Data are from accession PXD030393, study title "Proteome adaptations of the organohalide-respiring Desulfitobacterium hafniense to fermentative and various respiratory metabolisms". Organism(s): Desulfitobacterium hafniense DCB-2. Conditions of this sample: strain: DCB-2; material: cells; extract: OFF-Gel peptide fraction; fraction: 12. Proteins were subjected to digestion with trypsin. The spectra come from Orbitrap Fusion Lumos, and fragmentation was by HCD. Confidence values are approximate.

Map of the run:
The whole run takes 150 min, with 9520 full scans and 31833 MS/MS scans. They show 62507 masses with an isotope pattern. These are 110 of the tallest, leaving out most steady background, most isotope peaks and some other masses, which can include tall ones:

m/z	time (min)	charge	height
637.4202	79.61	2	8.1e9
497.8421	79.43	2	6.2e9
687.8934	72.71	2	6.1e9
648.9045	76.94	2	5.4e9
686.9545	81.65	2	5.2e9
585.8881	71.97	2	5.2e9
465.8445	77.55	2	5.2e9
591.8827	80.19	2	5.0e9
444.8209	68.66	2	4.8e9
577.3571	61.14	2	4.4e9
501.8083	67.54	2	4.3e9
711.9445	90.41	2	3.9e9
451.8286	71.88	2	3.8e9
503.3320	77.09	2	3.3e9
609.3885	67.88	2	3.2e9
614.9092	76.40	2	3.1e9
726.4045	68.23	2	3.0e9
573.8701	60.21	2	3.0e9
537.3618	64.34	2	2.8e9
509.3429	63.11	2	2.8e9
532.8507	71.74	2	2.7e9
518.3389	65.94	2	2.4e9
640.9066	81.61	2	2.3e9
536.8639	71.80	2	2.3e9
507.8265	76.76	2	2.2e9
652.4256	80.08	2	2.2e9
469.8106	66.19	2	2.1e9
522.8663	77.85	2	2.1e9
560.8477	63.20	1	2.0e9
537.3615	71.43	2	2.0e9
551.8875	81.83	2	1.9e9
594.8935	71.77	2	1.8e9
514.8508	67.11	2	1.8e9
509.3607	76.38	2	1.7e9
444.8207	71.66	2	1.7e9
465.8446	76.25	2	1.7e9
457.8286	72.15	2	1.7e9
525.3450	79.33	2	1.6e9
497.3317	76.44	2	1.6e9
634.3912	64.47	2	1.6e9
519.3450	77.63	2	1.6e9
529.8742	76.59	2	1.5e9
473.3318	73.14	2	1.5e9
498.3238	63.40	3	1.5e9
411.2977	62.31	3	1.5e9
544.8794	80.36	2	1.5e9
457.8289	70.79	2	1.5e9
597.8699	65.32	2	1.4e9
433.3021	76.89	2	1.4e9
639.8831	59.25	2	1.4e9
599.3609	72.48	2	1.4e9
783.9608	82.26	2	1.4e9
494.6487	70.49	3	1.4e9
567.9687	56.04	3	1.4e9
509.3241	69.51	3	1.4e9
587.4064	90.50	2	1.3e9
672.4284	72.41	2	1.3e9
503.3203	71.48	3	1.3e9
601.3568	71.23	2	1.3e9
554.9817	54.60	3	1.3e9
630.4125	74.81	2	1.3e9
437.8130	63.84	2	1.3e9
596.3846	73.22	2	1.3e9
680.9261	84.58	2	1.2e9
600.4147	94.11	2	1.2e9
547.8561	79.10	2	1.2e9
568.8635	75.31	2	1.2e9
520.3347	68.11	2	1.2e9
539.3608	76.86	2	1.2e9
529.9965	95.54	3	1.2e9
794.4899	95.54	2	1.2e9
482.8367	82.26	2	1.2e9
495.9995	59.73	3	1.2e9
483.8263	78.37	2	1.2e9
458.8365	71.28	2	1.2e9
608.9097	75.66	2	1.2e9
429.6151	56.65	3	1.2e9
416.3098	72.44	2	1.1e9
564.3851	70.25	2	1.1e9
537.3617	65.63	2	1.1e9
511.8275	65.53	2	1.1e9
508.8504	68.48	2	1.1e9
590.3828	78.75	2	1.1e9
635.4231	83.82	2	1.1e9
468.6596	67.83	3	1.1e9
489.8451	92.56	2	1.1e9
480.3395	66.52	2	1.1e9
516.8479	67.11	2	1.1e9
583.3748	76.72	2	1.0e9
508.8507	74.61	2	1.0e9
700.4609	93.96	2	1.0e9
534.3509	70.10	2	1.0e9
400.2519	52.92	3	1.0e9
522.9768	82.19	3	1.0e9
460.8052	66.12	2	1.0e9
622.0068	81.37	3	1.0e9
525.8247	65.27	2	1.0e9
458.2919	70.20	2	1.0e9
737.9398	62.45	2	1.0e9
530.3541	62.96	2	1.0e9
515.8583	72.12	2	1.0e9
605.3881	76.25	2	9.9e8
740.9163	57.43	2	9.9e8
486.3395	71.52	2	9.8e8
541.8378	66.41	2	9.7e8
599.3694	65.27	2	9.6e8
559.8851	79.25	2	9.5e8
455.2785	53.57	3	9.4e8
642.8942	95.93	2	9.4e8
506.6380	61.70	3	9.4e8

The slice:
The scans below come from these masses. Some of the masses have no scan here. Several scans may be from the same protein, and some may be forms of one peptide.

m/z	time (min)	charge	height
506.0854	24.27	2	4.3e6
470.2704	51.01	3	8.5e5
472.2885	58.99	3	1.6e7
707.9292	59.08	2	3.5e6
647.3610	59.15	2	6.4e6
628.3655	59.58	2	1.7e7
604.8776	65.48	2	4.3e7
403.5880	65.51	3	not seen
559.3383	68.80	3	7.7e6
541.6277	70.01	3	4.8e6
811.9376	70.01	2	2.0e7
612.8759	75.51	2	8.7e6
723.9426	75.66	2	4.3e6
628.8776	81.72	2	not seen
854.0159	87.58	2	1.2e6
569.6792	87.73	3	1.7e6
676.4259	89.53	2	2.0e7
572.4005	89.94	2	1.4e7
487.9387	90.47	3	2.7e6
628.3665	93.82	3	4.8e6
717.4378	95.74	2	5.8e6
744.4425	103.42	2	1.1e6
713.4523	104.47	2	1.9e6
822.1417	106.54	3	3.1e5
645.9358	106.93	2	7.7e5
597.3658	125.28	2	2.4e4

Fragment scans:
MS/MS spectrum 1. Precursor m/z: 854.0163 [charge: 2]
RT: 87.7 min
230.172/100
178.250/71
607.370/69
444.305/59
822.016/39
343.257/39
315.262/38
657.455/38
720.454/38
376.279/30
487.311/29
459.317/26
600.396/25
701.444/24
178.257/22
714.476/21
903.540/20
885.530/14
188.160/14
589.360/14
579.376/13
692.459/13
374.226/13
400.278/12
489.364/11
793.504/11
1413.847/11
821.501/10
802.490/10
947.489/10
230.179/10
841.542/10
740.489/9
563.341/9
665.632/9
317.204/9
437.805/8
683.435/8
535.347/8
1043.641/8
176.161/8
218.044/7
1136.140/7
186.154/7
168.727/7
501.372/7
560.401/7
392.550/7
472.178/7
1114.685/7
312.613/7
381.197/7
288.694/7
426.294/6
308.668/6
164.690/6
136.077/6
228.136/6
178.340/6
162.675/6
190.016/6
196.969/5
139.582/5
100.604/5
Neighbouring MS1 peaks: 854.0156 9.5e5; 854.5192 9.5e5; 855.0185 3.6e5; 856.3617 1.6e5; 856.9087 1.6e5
Ranked matches:
#1 [TMT6plex]-SGLLTTTM[Oxidation]PALK[TMT6plex] | 99%
Matched peaks:
whole tag: 230.172
b1+: 317.204
b2+: 374.226
y1+: 376.279
a3+: 459.317
b3+: 487.311
y2+: 489.364
y3+: 560.401
b4+: 600.396
y4+: 657.455
b5-H2O+: 683.435
b5+: 701.444
y5-CH4SO+: 740.489
b6+: 802.490
precursor-CH4SO++: 822.016
y6-CH4SO+: 841.542
b7-H2O+: 885.530
b7+: 903.540
y8-CH4SO+: 1043.641

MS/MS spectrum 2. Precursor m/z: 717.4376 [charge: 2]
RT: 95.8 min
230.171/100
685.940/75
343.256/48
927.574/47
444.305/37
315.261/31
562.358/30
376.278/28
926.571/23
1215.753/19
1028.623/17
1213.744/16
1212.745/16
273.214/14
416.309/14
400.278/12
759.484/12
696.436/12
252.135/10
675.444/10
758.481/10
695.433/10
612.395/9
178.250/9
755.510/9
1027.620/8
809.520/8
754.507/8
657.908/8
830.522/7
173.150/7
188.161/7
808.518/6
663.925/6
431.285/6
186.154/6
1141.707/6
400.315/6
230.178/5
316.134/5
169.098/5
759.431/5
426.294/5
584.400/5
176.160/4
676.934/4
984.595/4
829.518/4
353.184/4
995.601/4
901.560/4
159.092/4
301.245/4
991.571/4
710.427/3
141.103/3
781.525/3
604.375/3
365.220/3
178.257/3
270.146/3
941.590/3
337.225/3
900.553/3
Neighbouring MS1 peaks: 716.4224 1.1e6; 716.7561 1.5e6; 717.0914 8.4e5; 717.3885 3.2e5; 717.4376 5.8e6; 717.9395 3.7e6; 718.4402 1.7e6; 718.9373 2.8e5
Ranked matches:
#1 [TMT6plex]-LTPAM[Oxidation]IWK[TMT6plex] | 99%
Matched peaks:
imm. W: 159.092
whole tag: 230.171
int(TPA-H2O): 252.135
int(TPA): 270.146
a1+: 315.261
int(PAM[Oxidation]): 316.134
b1+: 343.256
y1+: 376.278
a2+: 416.309
b2-H2O+: 426.294
b2+: 444.305
y2+: 562.358
a4+: 584.400
b4+: 612.395
y3+: 675.444
b5-CH4SO+: 695.433
y4-CH4SO+: 758.481
b5+: 759.431
b6-CH4SO+: 808.518
y5-CH4SO+: 829.518
y6-CH4SO+: 926.571
y7-CH4SO+: 1027.620

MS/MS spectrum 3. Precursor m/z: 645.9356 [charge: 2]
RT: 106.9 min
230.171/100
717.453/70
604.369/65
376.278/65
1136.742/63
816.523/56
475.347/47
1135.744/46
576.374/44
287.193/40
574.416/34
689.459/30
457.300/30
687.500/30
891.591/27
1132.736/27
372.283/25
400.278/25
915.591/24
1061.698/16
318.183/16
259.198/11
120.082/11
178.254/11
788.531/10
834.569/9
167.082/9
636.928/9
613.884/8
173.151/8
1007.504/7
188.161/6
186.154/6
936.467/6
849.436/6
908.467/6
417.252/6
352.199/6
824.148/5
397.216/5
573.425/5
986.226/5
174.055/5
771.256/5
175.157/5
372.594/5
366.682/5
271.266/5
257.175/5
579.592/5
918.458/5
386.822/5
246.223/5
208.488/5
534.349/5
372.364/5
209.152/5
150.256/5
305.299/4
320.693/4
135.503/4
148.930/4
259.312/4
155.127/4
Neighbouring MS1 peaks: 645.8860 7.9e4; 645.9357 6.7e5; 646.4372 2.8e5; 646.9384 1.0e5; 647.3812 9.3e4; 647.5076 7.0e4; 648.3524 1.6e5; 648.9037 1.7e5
Ranked matches:
#1 [TMT6plex]-GLGFLVVK[TMT6plex] | 99%
Matched peaks:
imm. F: 120.082
whole tag: 230.171
a1+: 259.198
b1+: 287.193
int(LGF): 318.183
a2+: 372.283
y1+: 376.278
b2+: 400.278
int(GFLV): 417.252
b3+: 457.300
y2+: 475.347
y3+: 574.416
a4+: 576.374
b4+: 604.369
precursor-H2O++: 636.928
y4+: 687.500
a5+: 689.459
b5+: 717.453
a6+: 788.531
b6+: 816.523
y5+: 834.569
y6+: 891.591
b7+: 915.591

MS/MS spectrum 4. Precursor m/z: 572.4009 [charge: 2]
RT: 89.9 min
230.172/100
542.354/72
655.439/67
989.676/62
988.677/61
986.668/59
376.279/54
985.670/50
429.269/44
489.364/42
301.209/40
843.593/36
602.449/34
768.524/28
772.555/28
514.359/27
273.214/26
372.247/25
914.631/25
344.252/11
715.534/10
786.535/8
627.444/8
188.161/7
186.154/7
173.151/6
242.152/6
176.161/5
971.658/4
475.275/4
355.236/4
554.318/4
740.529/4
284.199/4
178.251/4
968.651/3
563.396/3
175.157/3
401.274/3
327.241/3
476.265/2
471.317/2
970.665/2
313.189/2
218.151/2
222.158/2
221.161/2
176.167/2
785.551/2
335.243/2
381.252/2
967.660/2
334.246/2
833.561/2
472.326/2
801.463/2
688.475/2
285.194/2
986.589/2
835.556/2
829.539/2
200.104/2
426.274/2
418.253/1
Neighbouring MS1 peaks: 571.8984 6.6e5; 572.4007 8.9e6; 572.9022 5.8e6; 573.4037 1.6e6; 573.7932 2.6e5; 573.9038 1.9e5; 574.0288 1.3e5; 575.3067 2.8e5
Ranked matches:
#1 [TMT6plex]-AAGLLLK[TMT6plex] | 99%
Matched peaks:
whole tag: 230.172
int(AGL): 242.152
a1+: 273.214
int(GLL): 284.199
b1+: 301.209
a2+: 344.252
int(AGLL): 355.236
b2+: 372.247
y1+: 376.279
a3+: 401.274
b3+: 429.269
y2+: 489.364
a4+: 514.359
b4+: 542.354
precursor-H2O++: 563.396
y3+: 602.449
a5+: 627.444
b5+: 655.439
y4+: 715.534
a6+: 740.529
b6+: 768.524
y5+: 772.555
y6+: 843.593

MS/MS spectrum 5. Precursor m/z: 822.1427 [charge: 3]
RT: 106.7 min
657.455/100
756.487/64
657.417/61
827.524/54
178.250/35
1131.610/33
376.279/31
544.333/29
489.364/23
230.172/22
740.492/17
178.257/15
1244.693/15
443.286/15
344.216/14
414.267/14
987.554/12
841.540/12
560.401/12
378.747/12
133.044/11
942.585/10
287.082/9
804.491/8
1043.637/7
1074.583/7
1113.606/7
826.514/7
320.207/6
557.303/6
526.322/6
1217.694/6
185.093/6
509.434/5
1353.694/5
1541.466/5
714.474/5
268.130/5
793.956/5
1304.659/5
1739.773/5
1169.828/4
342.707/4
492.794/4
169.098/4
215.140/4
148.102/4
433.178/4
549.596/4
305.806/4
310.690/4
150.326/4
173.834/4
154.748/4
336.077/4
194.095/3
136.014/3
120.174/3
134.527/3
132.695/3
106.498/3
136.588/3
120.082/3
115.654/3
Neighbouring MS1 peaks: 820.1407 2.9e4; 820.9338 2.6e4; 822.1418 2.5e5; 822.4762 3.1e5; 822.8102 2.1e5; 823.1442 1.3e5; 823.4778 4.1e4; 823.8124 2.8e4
Against scan 1, this peptide measures about 757.39 Da heavier. Shared peaks include that scan's y1+, y2+, y3+ and y4+. Shifted by that mass: scan 1's b1+ to 1074.583 (b8+ here), b2+ to 1131.610 (b9+ here), b3+ to 1244.693 (b10+ here).
Ranked matches:
#1 [TMT6plex]-NVTLVAC[Carbamidomethyl]SGLLTTTM[Oxidation]PALK[TMT6plex] | 99%
Matched peaks:
imm. C(cam): 133.044
int(PA): 169.098
int(TL): 215.140
whole tag: 230.172
b1+: 344.216
y1+: 376.279
b2+: 443.286
y2+: 489.364
b3-H2O+: 526.322
b3+: 544.333
y3+: 560.401
b4+: 657.417
y4+: 657.455
y5-CH4SO+: 740.492
b5+: 756.487
y5+: 804.491
b6+: 827.524
y6-CH4SO+: 841.540
y7-CH4SO+: 942.585
b7+: 987.554
y8-CH4SO+: 1043.637
b8+: 1074.583
b9-H2O+: 1113.606
b9+: 1131.610
b10+: 1244.693

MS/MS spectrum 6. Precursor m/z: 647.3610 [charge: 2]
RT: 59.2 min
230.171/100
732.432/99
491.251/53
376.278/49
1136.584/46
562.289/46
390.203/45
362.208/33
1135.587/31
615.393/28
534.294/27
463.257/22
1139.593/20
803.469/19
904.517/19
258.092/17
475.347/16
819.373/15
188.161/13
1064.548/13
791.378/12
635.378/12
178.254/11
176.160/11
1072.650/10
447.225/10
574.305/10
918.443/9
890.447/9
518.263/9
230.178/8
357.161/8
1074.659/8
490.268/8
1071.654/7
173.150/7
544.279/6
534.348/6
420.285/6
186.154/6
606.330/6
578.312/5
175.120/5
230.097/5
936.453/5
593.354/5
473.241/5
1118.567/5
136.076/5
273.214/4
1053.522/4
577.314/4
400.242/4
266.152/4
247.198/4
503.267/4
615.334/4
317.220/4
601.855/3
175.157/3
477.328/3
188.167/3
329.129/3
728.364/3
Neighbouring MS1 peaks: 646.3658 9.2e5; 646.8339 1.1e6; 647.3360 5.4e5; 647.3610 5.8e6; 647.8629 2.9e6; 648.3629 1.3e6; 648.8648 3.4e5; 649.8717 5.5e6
Ranked matches:
#1 [TMT6plex]-C[Carbamidomethyl]TAPC[Carbamidomethyl]VK[TMT6plex] | 99%
Matched peaks:
int(PC[Carbamidomethyl]-CO): 230.097
whole tag: 230.171
int(PC[Carbamidomethyl]): 258.092
int(APC[Carbamidomethyl]): 329.129
int(PC[Carbamidomethyl]V): 357.161
a1+: 362.208
y1+: 376.278
b1+: 390.203
a2+: 463.257
b2-H2O+: 473.241
y2+: 475.347
b2+: 491.251
a3+: 534.294
b3-H2O+: 544.279
b3+: 562.289
y3+: 635.378
y4+: 732.432
a5+: 791.378
y5+: 803.469
b5+: 819.373
a6+: 890.447
y6+: 904.517
b6+: 918.443

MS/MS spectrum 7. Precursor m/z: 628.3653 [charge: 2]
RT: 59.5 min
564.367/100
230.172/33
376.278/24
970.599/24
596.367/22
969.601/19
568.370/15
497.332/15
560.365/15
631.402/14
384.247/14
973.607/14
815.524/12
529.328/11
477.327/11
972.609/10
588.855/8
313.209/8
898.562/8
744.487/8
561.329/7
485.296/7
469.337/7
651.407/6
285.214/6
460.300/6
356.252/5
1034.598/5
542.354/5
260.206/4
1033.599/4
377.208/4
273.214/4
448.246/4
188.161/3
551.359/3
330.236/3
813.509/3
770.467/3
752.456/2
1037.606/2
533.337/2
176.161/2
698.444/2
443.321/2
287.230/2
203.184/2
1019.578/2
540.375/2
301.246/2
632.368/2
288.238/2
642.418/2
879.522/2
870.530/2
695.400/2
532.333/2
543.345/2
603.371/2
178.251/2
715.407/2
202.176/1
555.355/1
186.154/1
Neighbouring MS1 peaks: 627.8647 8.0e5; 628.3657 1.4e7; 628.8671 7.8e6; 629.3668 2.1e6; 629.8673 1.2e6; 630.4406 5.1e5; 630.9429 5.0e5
Ranked matches:
#1 [TMT6plex]-M[Oxidation]ALAM[Oxidation]TK[TMT6plex] | 90%
Matched peaks:
whole tag: 230.172
y1+: 376.278
b1+: 377.208
b2-CH4SO+: 384.247
b2+: 448.246
y2-NH3+: 460.300
y2+: 477.327
b3-CH4SO+: 497.332
a3+: 533.337
y3-CH4SO+: 560.365
b3+: 561.329
b4-CH4SO+: 568.370
precursor-CH4SO++: 596.367
y4-CH4SO+: 631.402
b4+: 632.368
y4+: 695.400
b5-CH4SO+: 715.407
y5-CH4SO+: 744.487
y6-CH4SO+: 815.524
y6+: 879.522

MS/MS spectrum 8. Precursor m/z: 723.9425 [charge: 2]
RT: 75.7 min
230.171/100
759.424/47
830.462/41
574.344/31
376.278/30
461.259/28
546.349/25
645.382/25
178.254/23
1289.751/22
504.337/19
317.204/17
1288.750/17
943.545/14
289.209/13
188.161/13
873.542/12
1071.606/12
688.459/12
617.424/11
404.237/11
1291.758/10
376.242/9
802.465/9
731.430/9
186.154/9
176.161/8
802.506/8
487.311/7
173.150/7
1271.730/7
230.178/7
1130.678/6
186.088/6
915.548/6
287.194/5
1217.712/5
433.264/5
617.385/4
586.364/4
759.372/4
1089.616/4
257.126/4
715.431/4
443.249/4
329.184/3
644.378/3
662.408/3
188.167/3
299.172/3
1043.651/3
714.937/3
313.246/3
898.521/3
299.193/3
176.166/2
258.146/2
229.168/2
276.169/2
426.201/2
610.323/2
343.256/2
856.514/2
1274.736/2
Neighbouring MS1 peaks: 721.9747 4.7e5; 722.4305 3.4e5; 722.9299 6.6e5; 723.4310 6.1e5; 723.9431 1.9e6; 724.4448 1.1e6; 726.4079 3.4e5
Ranked matches:
#1 [TMT6plex]-SSGLANALQK[TMT6plex] | 99%
Matched peaks:
int(AN): 186.088
whole tag: 230.171
int(ANA): 257.126
int(SGL): 258.146
a1+: 289.209
int(LAN): 299.172
b1+: 317.204
int(SGLA): 329.184
a2+: 376.242
y1+: 376.278
b2+: 404.237
a3+: 433.264
b3-H2O+: 443.249
b3+: 461.259
y2-NH3+: 487.311
y2+: 504.337
a4+: 546.349
b4+: 574.344
a5+: 617.385
y3+: 617.424
b5+: 645.382
y4+: 688.459
precursor-H2O++: 714.937
precursor-NH3++: 715.431
a6+: 731.430
b6+: 759.424
a7+: 802.465
y5+: 802.506
b7+: 830.462
y6-NH3+: 856.514
y6+: 873.542
a8+: 915.548
b8+: 943.545
y8+: 1043.651
b9+: 1071.606
y9+: 1130.678

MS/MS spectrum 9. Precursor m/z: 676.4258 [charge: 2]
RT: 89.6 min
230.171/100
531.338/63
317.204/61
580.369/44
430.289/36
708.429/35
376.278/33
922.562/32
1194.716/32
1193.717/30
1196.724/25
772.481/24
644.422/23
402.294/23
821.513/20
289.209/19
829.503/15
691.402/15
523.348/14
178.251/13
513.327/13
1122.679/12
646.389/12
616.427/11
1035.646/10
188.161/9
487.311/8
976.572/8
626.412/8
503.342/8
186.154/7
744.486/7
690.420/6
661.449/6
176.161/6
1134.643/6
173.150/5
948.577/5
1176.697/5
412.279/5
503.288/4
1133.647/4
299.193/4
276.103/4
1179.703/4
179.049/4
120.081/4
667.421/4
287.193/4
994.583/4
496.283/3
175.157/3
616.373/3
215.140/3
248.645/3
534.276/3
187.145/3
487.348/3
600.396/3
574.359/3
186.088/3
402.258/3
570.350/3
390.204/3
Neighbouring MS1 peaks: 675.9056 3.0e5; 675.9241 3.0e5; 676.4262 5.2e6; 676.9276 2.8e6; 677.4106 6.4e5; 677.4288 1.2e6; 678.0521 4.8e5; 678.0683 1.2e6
Ranked matches:
#1 [TMT6plex]-SITIQGFK[TMT6plex] | 99%
Matched peaks:
imm. F: 120.081
int(QG): 186.088
int(IT-CO): 187.145
int(IT): 215.140
whole tag: 230.171
a1+: 289.209
b1+: 317.204
y1+: 376.278
a2+: 402.294
b2-H2O+: 412.279
b2+: 430.289
a3+: 503.342
b3-H2O+: 513.327
y2+: 523.348
b3+: 531.338
y3+: 580.369
a4+: 616.427
b4-H2O+: 626.412
b4+: 644.422
precursor-H2O++: 667.421
y4-H2O+: 690.420
y4-NH3+: 691.402
y4+: 708.429
a5+: 744.486
b5+: 772.481
y5+: 821.513
b6+: 829.503
y6+: 922.562
a7+: 948.577
b7+: 976.572
y7+: 1035.646

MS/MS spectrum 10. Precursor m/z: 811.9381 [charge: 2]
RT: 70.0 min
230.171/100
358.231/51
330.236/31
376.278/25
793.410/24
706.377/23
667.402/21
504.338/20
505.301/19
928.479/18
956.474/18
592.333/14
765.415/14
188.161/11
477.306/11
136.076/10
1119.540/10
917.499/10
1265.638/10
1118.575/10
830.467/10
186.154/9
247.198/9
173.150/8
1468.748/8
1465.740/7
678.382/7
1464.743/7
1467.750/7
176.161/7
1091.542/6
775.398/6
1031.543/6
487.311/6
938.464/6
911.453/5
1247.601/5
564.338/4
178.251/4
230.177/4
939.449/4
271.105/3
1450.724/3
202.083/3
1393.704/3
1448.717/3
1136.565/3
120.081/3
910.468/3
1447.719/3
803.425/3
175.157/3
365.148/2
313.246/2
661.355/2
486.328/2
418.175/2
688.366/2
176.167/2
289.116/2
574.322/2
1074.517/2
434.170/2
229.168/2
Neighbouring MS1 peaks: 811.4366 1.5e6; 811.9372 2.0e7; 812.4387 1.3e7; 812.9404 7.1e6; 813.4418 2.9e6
Ranked matches:
#1 [TMT6plex]-QFSNSYYQK[TMT6plex] | 99%
Matched peaks:
imm. F: 120.081
imm. Y: 136.076
int(SN): 202.083
whole tag: 230.171
int(SNS-H2O): 271.105
int(SNS): 289.116
a1+: 330.236
b1+: 358.231
int(NSY): 365.148
y1+: 376.278
a2+: 477.306
y2-H2O+: 486.328
y2-NH3+: 487.311
y2+: 504.338
b2+: 505.301
a3+: 564.338
b3-H2O+: 574.322
b3+: 592.333
y3+: 667.402
a4+: 678.382
b4-H2O+: 688.366
b4+: 706.377
a5+: 765.415
b5-H2O+: 775.398
b5+: 793.410
precursor-NH3++: 803.425
y4+: 830.467
y5+: 917.499
a6+: 928.479
b6-H2O+: 938.464
b6-NH3+: 939.449
b6+: 956.474
y6+: 1031.543
a7+: 1091.542
y7+: 1118.575
b7+: 1119.540
b8+: 1247.601
y8+: 1265.638

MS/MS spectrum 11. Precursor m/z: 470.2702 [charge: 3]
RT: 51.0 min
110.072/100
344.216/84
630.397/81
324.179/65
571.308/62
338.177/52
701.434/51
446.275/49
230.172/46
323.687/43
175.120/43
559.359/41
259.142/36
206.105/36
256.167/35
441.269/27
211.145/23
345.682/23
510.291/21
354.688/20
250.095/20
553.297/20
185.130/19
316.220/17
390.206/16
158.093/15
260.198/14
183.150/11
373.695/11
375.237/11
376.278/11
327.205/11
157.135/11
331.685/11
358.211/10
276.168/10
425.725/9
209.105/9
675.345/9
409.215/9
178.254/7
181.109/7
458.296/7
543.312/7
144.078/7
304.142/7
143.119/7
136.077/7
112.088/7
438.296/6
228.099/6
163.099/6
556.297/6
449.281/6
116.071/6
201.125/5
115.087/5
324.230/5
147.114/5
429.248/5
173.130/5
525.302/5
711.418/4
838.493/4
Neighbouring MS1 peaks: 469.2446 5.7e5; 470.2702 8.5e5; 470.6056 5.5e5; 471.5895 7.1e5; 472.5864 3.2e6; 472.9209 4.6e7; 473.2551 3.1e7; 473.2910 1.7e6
Ranked matches:
#1 [TMT6plex]-NP[Oxidation]NHAAIAVTR | 60%
Matched peaks:
imm. H: 110.072
imm. R-NH3: 112.088
int(AI-CO): 157.135
y1-NH3+: 158.093
int(VT-CO): 173.130
y1+: 175.120
int(HA-CO): 181.109
int(AI): 185.130
int(VT): 201.125
int(HA): 209.105
int(P[Oxidation]N): 228.099
whole tag: 230.172
int(AAI): 256.167
y2-NH3+: 259.142
y2+: 276.168
a1+: 316.220
int(AAIA): 327.205
b1+: 344.216
b4-H2O++: 345.682
b4++: 354.688
y3-NH3+: 358.211
y3+: 375.237
b5++: 390.206
b6++: 425.725
y4-NH3+: 429.248
y4+: 446.275
a3+: 543.312
b3-H2O+: 553.297
y5+: 559.359
b3+: 571.308
y6+: 630.397
y7+: 701.434
y8+: 838.493

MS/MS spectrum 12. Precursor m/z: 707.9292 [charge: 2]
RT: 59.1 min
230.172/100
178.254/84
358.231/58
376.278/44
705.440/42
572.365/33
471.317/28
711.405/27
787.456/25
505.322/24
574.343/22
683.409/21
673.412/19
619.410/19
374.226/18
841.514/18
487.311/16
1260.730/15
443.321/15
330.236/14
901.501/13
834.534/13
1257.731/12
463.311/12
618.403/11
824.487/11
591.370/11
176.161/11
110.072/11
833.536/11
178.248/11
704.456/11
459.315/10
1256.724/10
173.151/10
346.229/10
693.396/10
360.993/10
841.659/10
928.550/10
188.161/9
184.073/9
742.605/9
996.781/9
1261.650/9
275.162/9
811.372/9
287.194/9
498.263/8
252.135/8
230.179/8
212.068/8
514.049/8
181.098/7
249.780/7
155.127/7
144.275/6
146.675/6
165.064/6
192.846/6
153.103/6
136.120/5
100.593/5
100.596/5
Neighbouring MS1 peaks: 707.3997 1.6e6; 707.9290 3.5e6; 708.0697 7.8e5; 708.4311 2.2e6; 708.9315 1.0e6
Ranked matches:
#1 [TMT6plex]-GSLSHLQSK[TMT6plex] | 99%
Matched peaks:
imm. H: 110.072
whole tag: 230.172
b1+: 287.194
a2+: 346.229
b2+: 374.226
y1+: 376.278
a3+: 459.315
y2+: 463.311
b3+: 487.311
b4+: 574.343
y3+: 591.370
a5+: 683.409
b5-H2O+: 693.396
y4+: 704.456
b5+: 711.405
b6+: 824.487
y5+: 841.514
y6+: 928.550

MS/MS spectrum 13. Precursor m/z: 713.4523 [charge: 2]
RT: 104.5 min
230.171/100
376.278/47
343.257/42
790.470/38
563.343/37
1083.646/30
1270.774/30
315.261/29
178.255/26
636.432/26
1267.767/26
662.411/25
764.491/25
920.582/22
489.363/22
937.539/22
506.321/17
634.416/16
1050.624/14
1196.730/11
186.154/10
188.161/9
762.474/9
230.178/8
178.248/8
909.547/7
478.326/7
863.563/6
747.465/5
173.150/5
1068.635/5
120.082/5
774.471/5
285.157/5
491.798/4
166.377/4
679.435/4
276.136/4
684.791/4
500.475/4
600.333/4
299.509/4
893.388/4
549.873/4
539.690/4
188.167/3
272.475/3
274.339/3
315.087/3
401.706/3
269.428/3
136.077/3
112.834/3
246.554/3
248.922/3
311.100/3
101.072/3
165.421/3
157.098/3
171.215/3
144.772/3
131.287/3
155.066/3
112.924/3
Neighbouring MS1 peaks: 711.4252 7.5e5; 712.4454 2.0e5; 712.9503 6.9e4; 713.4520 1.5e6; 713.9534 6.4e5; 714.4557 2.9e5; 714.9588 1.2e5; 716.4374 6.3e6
Ranked matches:
#1 [TMT6plex]-LYGVQFLK[TMT6plex] | 99%
Matched peaks:
imm. Q: 101.072
imm. F: 120.082
imm. Y: 136.077
int(GV): 157.098
whole tag: 230.171
int(QF): 276.136
int(GVQ): 285.157
a1+: 315.261
b1+: 343.257
y1+: 376.278
a2+: 478.326
y2+: 489.363
b2+: 506.321
b3+: 563.343
a4+: 634.416
y3+: 636.432
b4+: 662.411
y4-NH3+: 747.465
a5+: 762.474
y4+: 764.491
b5+: 790.470
y5+: 863.563
a6+: 909.547
y6+: 920.582
b6+: 937.539
b7+: 1050.624
y7+: 1083.646

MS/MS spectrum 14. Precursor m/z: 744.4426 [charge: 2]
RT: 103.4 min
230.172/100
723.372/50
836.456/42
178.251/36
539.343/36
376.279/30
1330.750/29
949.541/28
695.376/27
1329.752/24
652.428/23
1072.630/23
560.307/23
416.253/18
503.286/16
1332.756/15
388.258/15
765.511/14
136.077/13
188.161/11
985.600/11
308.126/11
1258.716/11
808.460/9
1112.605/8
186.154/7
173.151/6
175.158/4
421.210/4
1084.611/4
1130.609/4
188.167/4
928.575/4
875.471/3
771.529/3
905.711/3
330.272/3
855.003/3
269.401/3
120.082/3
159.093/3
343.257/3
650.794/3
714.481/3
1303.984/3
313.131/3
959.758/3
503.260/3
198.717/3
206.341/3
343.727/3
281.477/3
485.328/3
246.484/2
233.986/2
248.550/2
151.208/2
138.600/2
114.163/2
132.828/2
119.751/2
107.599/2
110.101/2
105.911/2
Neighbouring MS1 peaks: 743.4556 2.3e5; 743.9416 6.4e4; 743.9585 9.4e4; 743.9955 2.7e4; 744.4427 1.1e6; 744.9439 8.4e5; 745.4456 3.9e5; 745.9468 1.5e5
Ranked matches:
#1 [TMT6plex]-WSGYLLYK[TMT6plex] | 99%
Matched peaks:
imm. Y: 136.077
imm. W: 159.093
whole tag: 230.172
int(SGY): 308.126
y1+: 376.279
a1+: 388.258
b1+: 416.253
int(SGYL): 421.210
b2+: 503.286
y2+: 539.343
b3+: 560.307
y3+: 652.428
a4+: 695.376
b4+: 723.372
y4+: 765.511
a5+: 808.460
b5+: 836.456
y5+: 928.575
b6+: 949.541
y6+: 985.600
y7+: 1072.630
a7+: 1084.611
b7+: 1112.605

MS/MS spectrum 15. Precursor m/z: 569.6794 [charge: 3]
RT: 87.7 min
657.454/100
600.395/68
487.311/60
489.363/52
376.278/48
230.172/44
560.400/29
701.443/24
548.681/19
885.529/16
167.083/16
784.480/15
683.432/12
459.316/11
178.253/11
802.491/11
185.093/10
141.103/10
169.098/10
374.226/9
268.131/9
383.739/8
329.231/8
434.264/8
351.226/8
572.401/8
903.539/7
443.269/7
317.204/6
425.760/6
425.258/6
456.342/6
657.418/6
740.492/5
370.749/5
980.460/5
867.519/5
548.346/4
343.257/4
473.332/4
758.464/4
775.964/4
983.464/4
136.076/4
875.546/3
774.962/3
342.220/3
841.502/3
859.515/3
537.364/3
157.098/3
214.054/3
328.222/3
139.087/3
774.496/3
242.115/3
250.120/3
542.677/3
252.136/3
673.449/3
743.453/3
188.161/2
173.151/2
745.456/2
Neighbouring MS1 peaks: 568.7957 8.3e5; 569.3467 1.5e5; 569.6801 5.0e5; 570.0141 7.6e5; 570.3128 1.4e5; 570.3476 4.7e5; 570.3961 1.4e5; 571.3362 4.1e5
Same neutral mass as scan 1, in a different charge state and at about the same time. Shared peaks include that scan's b4+, b5+, b6+, b7+, y1+, y2+, y3+ and y4+.
Ranked matches:
#1 [TMT6plex]-SGLLTTTM[Oxidation]PALK[TMT6plex] | 99%
Matched peaks:
int(PA-CO): 141.103
int(PA): 169.098
whole tag: 230.172
b1+: 317.204
int(LLT): 328.222
y4++: 329.231
b2+: 374.226
y1+: 376.278
a3+: 459.316
b3+: 487.311
y2+: 489.363
precursor-CH4SO+++: 548.346
y3+: 560.400
a4+: 572.401
b4+: 600.395
y4+: 657.454
a5+: 673.449
b5-H2O+: 683.432
b5+: 701.443
y5-CH4SO+: 740.492
a6+: 774.496
b6-H2O+: 784.480
b6+: 802.491
a7+: 875.546
b7-H2O+: 885.529
b7+: 903.539

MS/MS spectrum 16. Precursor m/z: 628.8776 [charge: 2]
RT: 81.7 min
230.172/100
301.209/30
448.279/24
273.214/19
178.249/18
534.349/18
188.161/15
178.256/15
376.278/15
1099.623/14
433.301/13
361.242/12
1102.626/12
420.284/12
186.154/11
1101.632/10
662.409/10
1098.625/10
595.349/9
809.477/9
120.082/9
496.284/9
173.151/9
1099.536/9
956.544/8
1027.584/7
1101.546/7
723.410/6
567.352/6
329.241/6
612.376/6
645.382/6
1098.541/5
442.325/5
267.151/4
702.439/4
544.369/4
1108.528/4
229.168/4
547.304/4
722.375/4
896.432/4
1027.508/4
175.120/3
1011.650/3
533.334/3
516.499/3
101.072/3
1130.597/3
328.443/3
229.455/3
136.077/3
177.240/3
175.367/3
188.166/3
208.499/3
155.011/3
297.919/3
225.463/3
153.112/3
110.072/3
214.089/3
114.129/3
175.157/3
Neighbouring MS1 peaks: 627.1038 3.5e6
Ranked matches:
#1 [TMT6plex]-AFFQTGK[TMT6plex] | 99%
Matched peaks:
imm. Q: 101.072
imm. F: 120.082
whole tag: 230.172
a1+: 273.214
b1+: 301.209
y1+: 376.278
a2+: 420.284
y2+: 433.301
b2+: 448.279
y3+: 534.349
a3+: 567.352
b3+: 595.349
y4-NH3+: 645.382
y4+: 662.409
b4+: 723.410
y5+: 809.477
y6+: 956.544

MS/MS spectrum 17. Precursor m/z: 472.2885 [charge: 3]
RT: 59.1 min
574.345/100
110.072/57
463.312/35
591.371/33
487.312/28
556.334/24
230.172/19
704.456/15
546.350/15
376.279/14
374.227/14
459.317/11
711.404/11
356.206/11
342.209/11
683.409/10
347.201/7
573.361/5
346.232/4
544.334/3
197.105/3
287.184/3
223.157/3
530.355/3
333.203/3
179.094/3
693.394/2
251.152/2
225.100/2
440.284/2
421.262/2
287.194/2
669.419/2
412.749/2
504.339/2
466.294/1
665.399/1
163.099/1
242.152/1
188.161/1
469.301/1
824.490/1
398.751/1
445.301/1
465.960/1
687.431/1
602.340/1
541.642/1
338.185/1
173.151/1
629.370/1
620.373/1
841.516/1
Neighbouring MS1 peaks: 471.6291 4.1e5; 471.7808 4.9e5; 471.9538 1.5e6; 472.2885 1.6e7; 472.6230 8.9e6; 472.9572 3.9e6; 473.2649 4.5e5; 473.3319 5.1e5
Same neutral mass as scan 12, in a different charge state and at about the same time. Recurring here: scan 12's b4+, b5+, b6+, y1+, y2+, y3+, y4+ and y5+.
Ranked matches:
#1 [TMT6plex]-GSLSHLQSK[TMT6plex] | 99%
Matched peaks:
imm. H: 110.072
int(SH-CO): 197.105
y2-H2O++: 223.157
int(SH): 225.100
whole tag: 230.172
int(LQ): 242.152
int(HL): 251.152
y3-H2O++: 287.184
b1+: 287.194
int(LSH): 338.185
a2+: 346.232
b5-H2O++: 347.201
b5++: 356.206
b2+: 374.227
y1+: 376.279
b6++: 412.749
y5++: 421.262
y2-H2O+: 445.301
a3+: 459.317
y2+: 463.312
b3-H2O+: 469.301
b3+: 487.312
a4+: 546.350
b4-H2O+: 556.334
y3-H2O+: 573.361
b4+: 574.345
y3+: 591.371
a5+: 683.409
y4-NH3+: 687.431
b5-H2O+: 693.394
y4+: 704.456
b5+: 711.404
b6+: 824.490
y5+: 841.516

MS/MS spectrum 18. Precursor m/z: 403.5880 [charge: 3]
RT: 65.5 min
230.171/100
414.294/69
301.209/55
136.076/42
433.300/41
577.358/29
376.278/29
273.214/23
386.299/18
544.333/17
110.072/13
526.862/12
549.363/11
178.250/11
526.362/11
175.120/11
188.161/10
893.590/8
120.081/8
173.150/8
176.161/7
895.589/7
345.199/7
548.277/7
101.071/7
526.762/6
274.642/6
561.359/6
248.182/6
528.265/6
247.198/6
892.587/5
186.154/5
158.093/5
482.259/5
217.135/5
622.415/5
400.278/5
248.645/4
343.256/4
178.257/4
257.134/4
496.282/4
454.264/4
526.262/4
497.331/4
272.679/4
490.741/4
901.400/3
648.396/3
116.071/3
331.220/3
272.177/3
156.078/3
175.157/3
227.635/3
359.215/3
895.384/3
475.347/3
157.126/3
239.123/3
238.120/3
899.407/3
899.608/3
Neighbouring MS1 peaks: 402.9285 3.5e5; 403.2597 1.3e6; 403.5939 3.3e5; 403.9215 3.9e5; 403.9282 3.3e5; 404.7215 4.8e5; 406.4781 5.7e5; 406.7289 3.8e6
Ranked matches:
#1 [TMT6plex]-ALYAQGK[TMT6plex] | 98%
Matched peaks:
imm. Q: 101.071
imm. Y: 136.076
whole tag: 230.171
a1+: 273.214
b1+: 301.209
y1+: 376.278
a2+: 386.299
b2+: 414.294
y2+: 433.300
y3-NH3+: 544.333
a3+: 549.363
y3+: 561.359
b3+: 577.358
b4+: 648.396

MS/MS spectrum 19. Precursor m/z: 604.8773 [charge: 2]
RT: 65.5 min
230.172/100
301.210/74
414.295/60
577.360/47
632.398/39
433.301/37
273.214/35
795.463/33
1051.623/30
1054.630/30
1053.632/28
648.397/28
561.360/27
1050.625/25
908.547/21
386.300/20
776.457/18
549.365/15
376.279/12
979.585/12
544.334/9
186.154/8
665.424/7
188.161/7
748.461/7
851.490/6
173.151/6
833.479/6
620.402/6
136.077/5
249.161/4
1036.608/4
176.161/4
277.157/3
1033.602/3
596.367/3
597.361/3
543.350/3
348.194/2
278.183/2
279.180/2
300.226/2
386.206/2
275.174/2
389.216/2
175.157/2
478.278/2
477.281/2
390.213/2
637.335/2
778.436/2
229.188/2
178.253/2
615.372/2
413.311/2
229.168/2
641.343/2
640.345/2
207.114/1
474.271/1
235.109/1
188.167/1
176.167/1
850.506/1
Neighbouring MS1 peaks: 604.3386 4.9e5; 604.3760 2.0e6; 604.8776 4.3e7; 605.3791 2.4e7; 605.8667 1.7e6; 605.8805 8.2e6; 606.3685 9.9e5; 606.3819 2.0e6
The same neutral mass as scan 18, in a different charge state and at about the same time. Recurring here: that scan's b1+, b2+, b3+, b4+, y1+, y2+ and y3+.
Ranked matches:
#1 [TMT6plex]-ALYAQGK[TMT6plex] | 99%
Matched peaks:
imm. Y: 136.077
int(YA-CO): 207.114
whole tag: 230.172
int(YA): 235.109
int(LY-CO): 249.161
a1+: 273.214
int(LY): 277.157
b1+: 301.210
int(LYA): 348.194
y1+: 376.279
a2+: 386.300
b2+: 414.295
y2+: 433.301
y3-H2O+: 543.350
y3-NH3+: 544.334
a3+: 549.365
y3+: 561.360
b3+: 577.360
precursor-NH3++: 596.367
y4-NH3+: 615.372
a4+: 620.402
y4+: 632.398
b4+: 648.397
a5+: 748.461
b5+: 776.457
y5-NH3+: 778.436
y5+: 795.463
b6+: 833.479
y6+: 908.547

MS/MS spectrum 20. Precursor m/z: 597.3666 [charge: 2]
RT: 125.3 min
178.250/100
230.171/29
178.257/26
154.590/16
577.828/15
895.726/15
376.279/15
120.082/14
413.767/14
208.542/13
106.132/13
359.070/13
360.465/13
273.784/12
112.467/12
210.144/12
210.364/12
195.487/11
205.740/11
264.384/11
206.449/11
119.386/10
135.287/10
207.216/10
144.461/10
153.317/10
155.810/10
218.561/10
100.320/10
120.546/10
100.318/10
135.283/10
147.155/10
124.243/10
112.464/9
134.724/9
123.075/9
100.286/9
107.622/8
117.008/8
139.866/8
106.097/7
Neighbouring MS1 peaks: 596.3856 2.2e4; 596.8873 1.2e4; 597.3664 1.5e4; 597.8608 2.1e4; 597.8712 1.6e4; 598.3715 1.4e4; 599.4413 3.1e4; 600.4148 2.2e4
Ranked matches: unknown

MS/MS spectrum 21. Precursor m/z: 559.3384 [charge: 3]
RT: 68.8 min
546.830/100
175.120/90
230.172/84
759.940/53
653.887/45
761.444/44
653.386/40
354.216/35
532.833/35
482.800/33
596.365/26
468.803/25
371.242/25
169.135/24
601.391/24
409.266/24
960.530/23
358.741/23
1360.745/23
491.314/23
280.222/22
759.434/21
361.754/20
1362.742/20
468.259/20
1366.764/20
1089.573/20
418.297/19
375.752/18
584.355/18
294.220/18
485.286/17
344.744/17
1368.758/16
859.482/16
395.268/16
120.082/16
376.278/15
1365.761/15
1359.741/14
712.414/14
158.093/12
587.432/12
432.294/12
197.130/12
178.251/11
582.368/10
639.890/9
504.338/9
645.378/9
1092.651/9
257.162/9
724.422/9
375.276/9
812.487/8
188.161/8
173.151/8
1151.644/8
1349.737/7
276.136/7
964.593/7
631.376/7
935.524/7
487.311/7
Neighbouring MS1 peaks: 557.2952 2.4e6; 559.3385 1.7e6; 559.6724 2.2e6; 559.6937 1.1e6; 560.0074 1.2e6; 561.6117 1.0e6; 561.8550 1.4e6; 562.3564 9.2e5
Ranked matches:
#1 [TMT6plex]-K[TMT6plex]ETFQVNPVR | 99%
Matched peaks:
imm. F: 120.082
y1-NH3+: 158.093
int(PV-CO): 169.135
y1+: 175.120
int(PV): 197.130
whole tag: 230.172
y2-NH3+: 257.162
int(FQ): 276.136
b1++: 294.220
y3-NH3+: 354.216
b2++: 358.741
y3+: 371.242
b3++: 409.266
y4-NH3+: 468.259
b4++: 482.800
y4+: 485.286
b5++: 546.830
y5+: 584.355
b1+: 587.432
b6++: 596.365
b7++: 653.386
b7++ 13C: 653.887
y6+: 712.414
y7+: 859.482
y8+: 960.530
b4+: 964.593
y9+: 1089.573
b5+: 1092.651

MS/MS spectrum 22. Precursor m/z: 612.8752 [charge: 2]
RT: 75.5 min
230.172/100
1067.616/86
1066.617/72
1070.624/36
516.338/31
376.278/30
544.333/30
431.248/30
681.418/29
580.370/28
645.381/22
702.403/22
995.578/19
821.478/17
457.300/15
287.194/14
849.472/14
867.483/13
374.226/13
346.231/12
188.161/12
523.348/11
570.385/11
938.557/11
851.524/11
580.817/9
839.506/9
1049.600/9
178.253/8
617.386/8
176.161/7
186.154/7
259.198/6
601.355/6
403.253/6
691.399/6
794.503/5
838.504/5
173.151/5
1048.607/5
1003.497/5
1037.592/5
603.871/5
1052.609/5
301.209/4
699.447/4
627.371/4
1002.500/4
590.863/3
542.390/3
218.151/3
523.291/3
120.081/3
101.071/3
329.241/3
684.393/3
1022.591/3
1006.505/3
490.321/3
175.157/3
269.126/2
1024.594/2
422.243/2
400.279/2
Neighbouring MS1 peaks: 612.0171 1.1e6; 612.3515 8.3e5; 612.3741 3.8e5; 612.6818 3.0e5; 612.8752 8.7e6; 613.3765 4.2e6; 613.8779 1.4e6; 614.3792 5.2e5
Ranked matches:
#1 [TMT6plex]-GSGLTGFK[TMT6plex] | 99%
Matched peaks:
imm. F: 120.081
whole tag: 230.172
a1+: 259.198
b1+: 287.194
a2+: 346.231
b2+: 374.226
y1+: 376.278
a3+: 403.253
b3+: 431.248
a4+: 516.338
y2+: 523.348
b4+: 544.333
y3+: 580.370
precursor-H2O++: 603.871
a5+: 617.386
b5-H2O+: 627.371
b5+: 645.381
y4+: 681.418
b6-H2O+: 684.393
b6+: 702.403
y5+: 794.503
a7+: 821.478
b7+: 849.472
y6+: 851.524
y7+: 938.557

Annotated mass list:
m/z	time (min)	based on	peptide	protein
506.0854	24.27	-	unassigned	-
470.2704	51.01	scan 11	[TMT6plex]-NP[Oxidation]NHAAIAVTR (uncertain)	htpX, if the peptide is right
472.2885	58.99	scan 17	[TMT6plex]-GSLSHLQSK[TMT6plex]	smc
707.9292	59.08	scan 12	[TMT6plex]-GSLSHLQSK[TMT6plex]	smc
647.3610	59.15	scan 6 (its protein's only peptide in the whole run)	[TMT6plex]-C[Carbamidomethyl]TAPC[Carbamidomethyl]VK[TMT6plex]	Peptidase U32 (B8G0M8) (rests on one peptide)
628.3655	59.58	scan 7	[TMT6plex]-M[Oxidation]ALAM[Oxidation]TK[TMT6plex]	htpX
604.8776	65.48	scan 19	[TMT6plex]-ALYAQGK[TMT6plex]	Type I-B CRISPR-associated protein Cas8b/Csh1 (B8FSG5)
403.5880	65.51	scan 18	[TMT6plex]-ALYAQGK[TMT6plex]	Type I-B CRISPR-associated protein Cas8b/Csh1 (B8FSG5)
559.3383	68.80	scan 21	[TMT6plex]-K[TMT6plex]ETFQVNPVR	Type I-B CRISPR-associated protein Cas8b/Csh1 (B8FSG5)
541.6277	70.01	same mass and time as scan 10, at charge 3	[TMT6plex]-QFSNSYYQK[TMT6plex]	Type I-B CRISPR-associated protein Cas8b/Csh1 (B8FSG5)
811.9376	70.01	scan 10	[TMT6plex]-QFSNSYYQK[TMT6plex]	Type I-B CRISPR-associated protein Cas8b/Csh1 (B8FSG5)
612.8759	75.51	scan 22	[TMT6plex]-GSGLTGFK[TMT6plex]	Cobalamin B12-binding domain protein (B8FQP6)
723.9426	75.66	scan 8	[TMT6plex]-SSGLANALQK[TMT6plex]	htpX
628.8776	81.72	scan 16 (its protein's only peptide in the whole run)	[TMT6plex]-AFFQTGK[TMT6plex]	Aldehyde dehydrogenase (B8FSK4) (rests on one peptide)
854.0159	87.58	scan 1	[TMT6plex]-SGLLTTTM[Oxidation]PALK[TMT6plex]	Cobalamin B12-binding domain protein (B8FQP6)
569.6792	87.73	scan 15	[TMT6plex]-SGLLTTTM[Oxidation]PALK[TMT6plex]	Cobalamin B12-binding domain protein (B8FQP6)
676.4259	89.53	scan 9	[TMT6plex]-SITIQGFK[TMT6plex]	smc
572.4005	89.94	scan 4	[TMT6plex]-AAGLLLK[TMT6plex]	Type I-B CRISPR-associated protein Cas8b/Csh1 (B8FSG5)
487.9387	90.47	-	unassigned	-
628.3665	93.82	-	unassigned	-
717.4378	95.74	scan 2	[TMT6plex]-LTPAM[Oxidation]IWK[TMT6plex]	Type I-B CRISPR-associated protein Cas8b/Csh1 (B8FSG5)
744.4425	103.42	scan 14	[TMT6plex]-WSGYLLYK[TMT6plex]	Type I-B CRISPR-associated protein Cas8b/Csh1 (B8FSG5)
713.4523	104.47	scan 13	[TMT6plex]-LYGVQFLK[TMT6plex]	Type I-B CRISPR-associated protein Cas8b/Csh1 (B8FSG5)
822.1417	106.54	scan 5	[TMT6plex]-NVTLVAC[Carbamidomethyl]SGLLTTTM[Oxidation]PALK[TMT6plex]	Cobalamin B12-binding domain protein (B8FQP6)
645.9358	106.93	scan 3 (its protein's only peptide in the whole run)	[TMT6plex]-GLGFLVVK[TMT6plex]	Uncharacterized protein (B8FZM5) (rests on one peptide)
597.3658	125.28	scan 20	unassigned	-

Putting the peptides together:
- Scans 1, 5, 15 and 22: 3 peptides of Cobalamin B12-binding domain protein (Dhaf_1895, B8FQP6). These scans cover residues 139-157 and 165-172 of its 209 residues.
- Scans 2, 4, 10, 13, 14, 18, 19 and 21: 7 peptides of Type I-B CRISPR-associated protein Cas8b/Csh1 (Dhaf_3939, B8FSG5). These scans cover residues 68-77, 289-296, 542-548, 563-578, 595-602 and 653-660 of its 685 residues.
- Scans 7 and 8: 2 peptides of Protease HtpX homolog (htpX, B8G2E4). These scans cover residues 55-61 and 223-232 of its 285 residues. Scan 11 may belong here too.
- Scans 9, 12 and 17: 2 peptides of Chromosome partition protein Smc (smc, Q24U48). These scans cover residues 13-20 and 392-400 of its 1198 residues.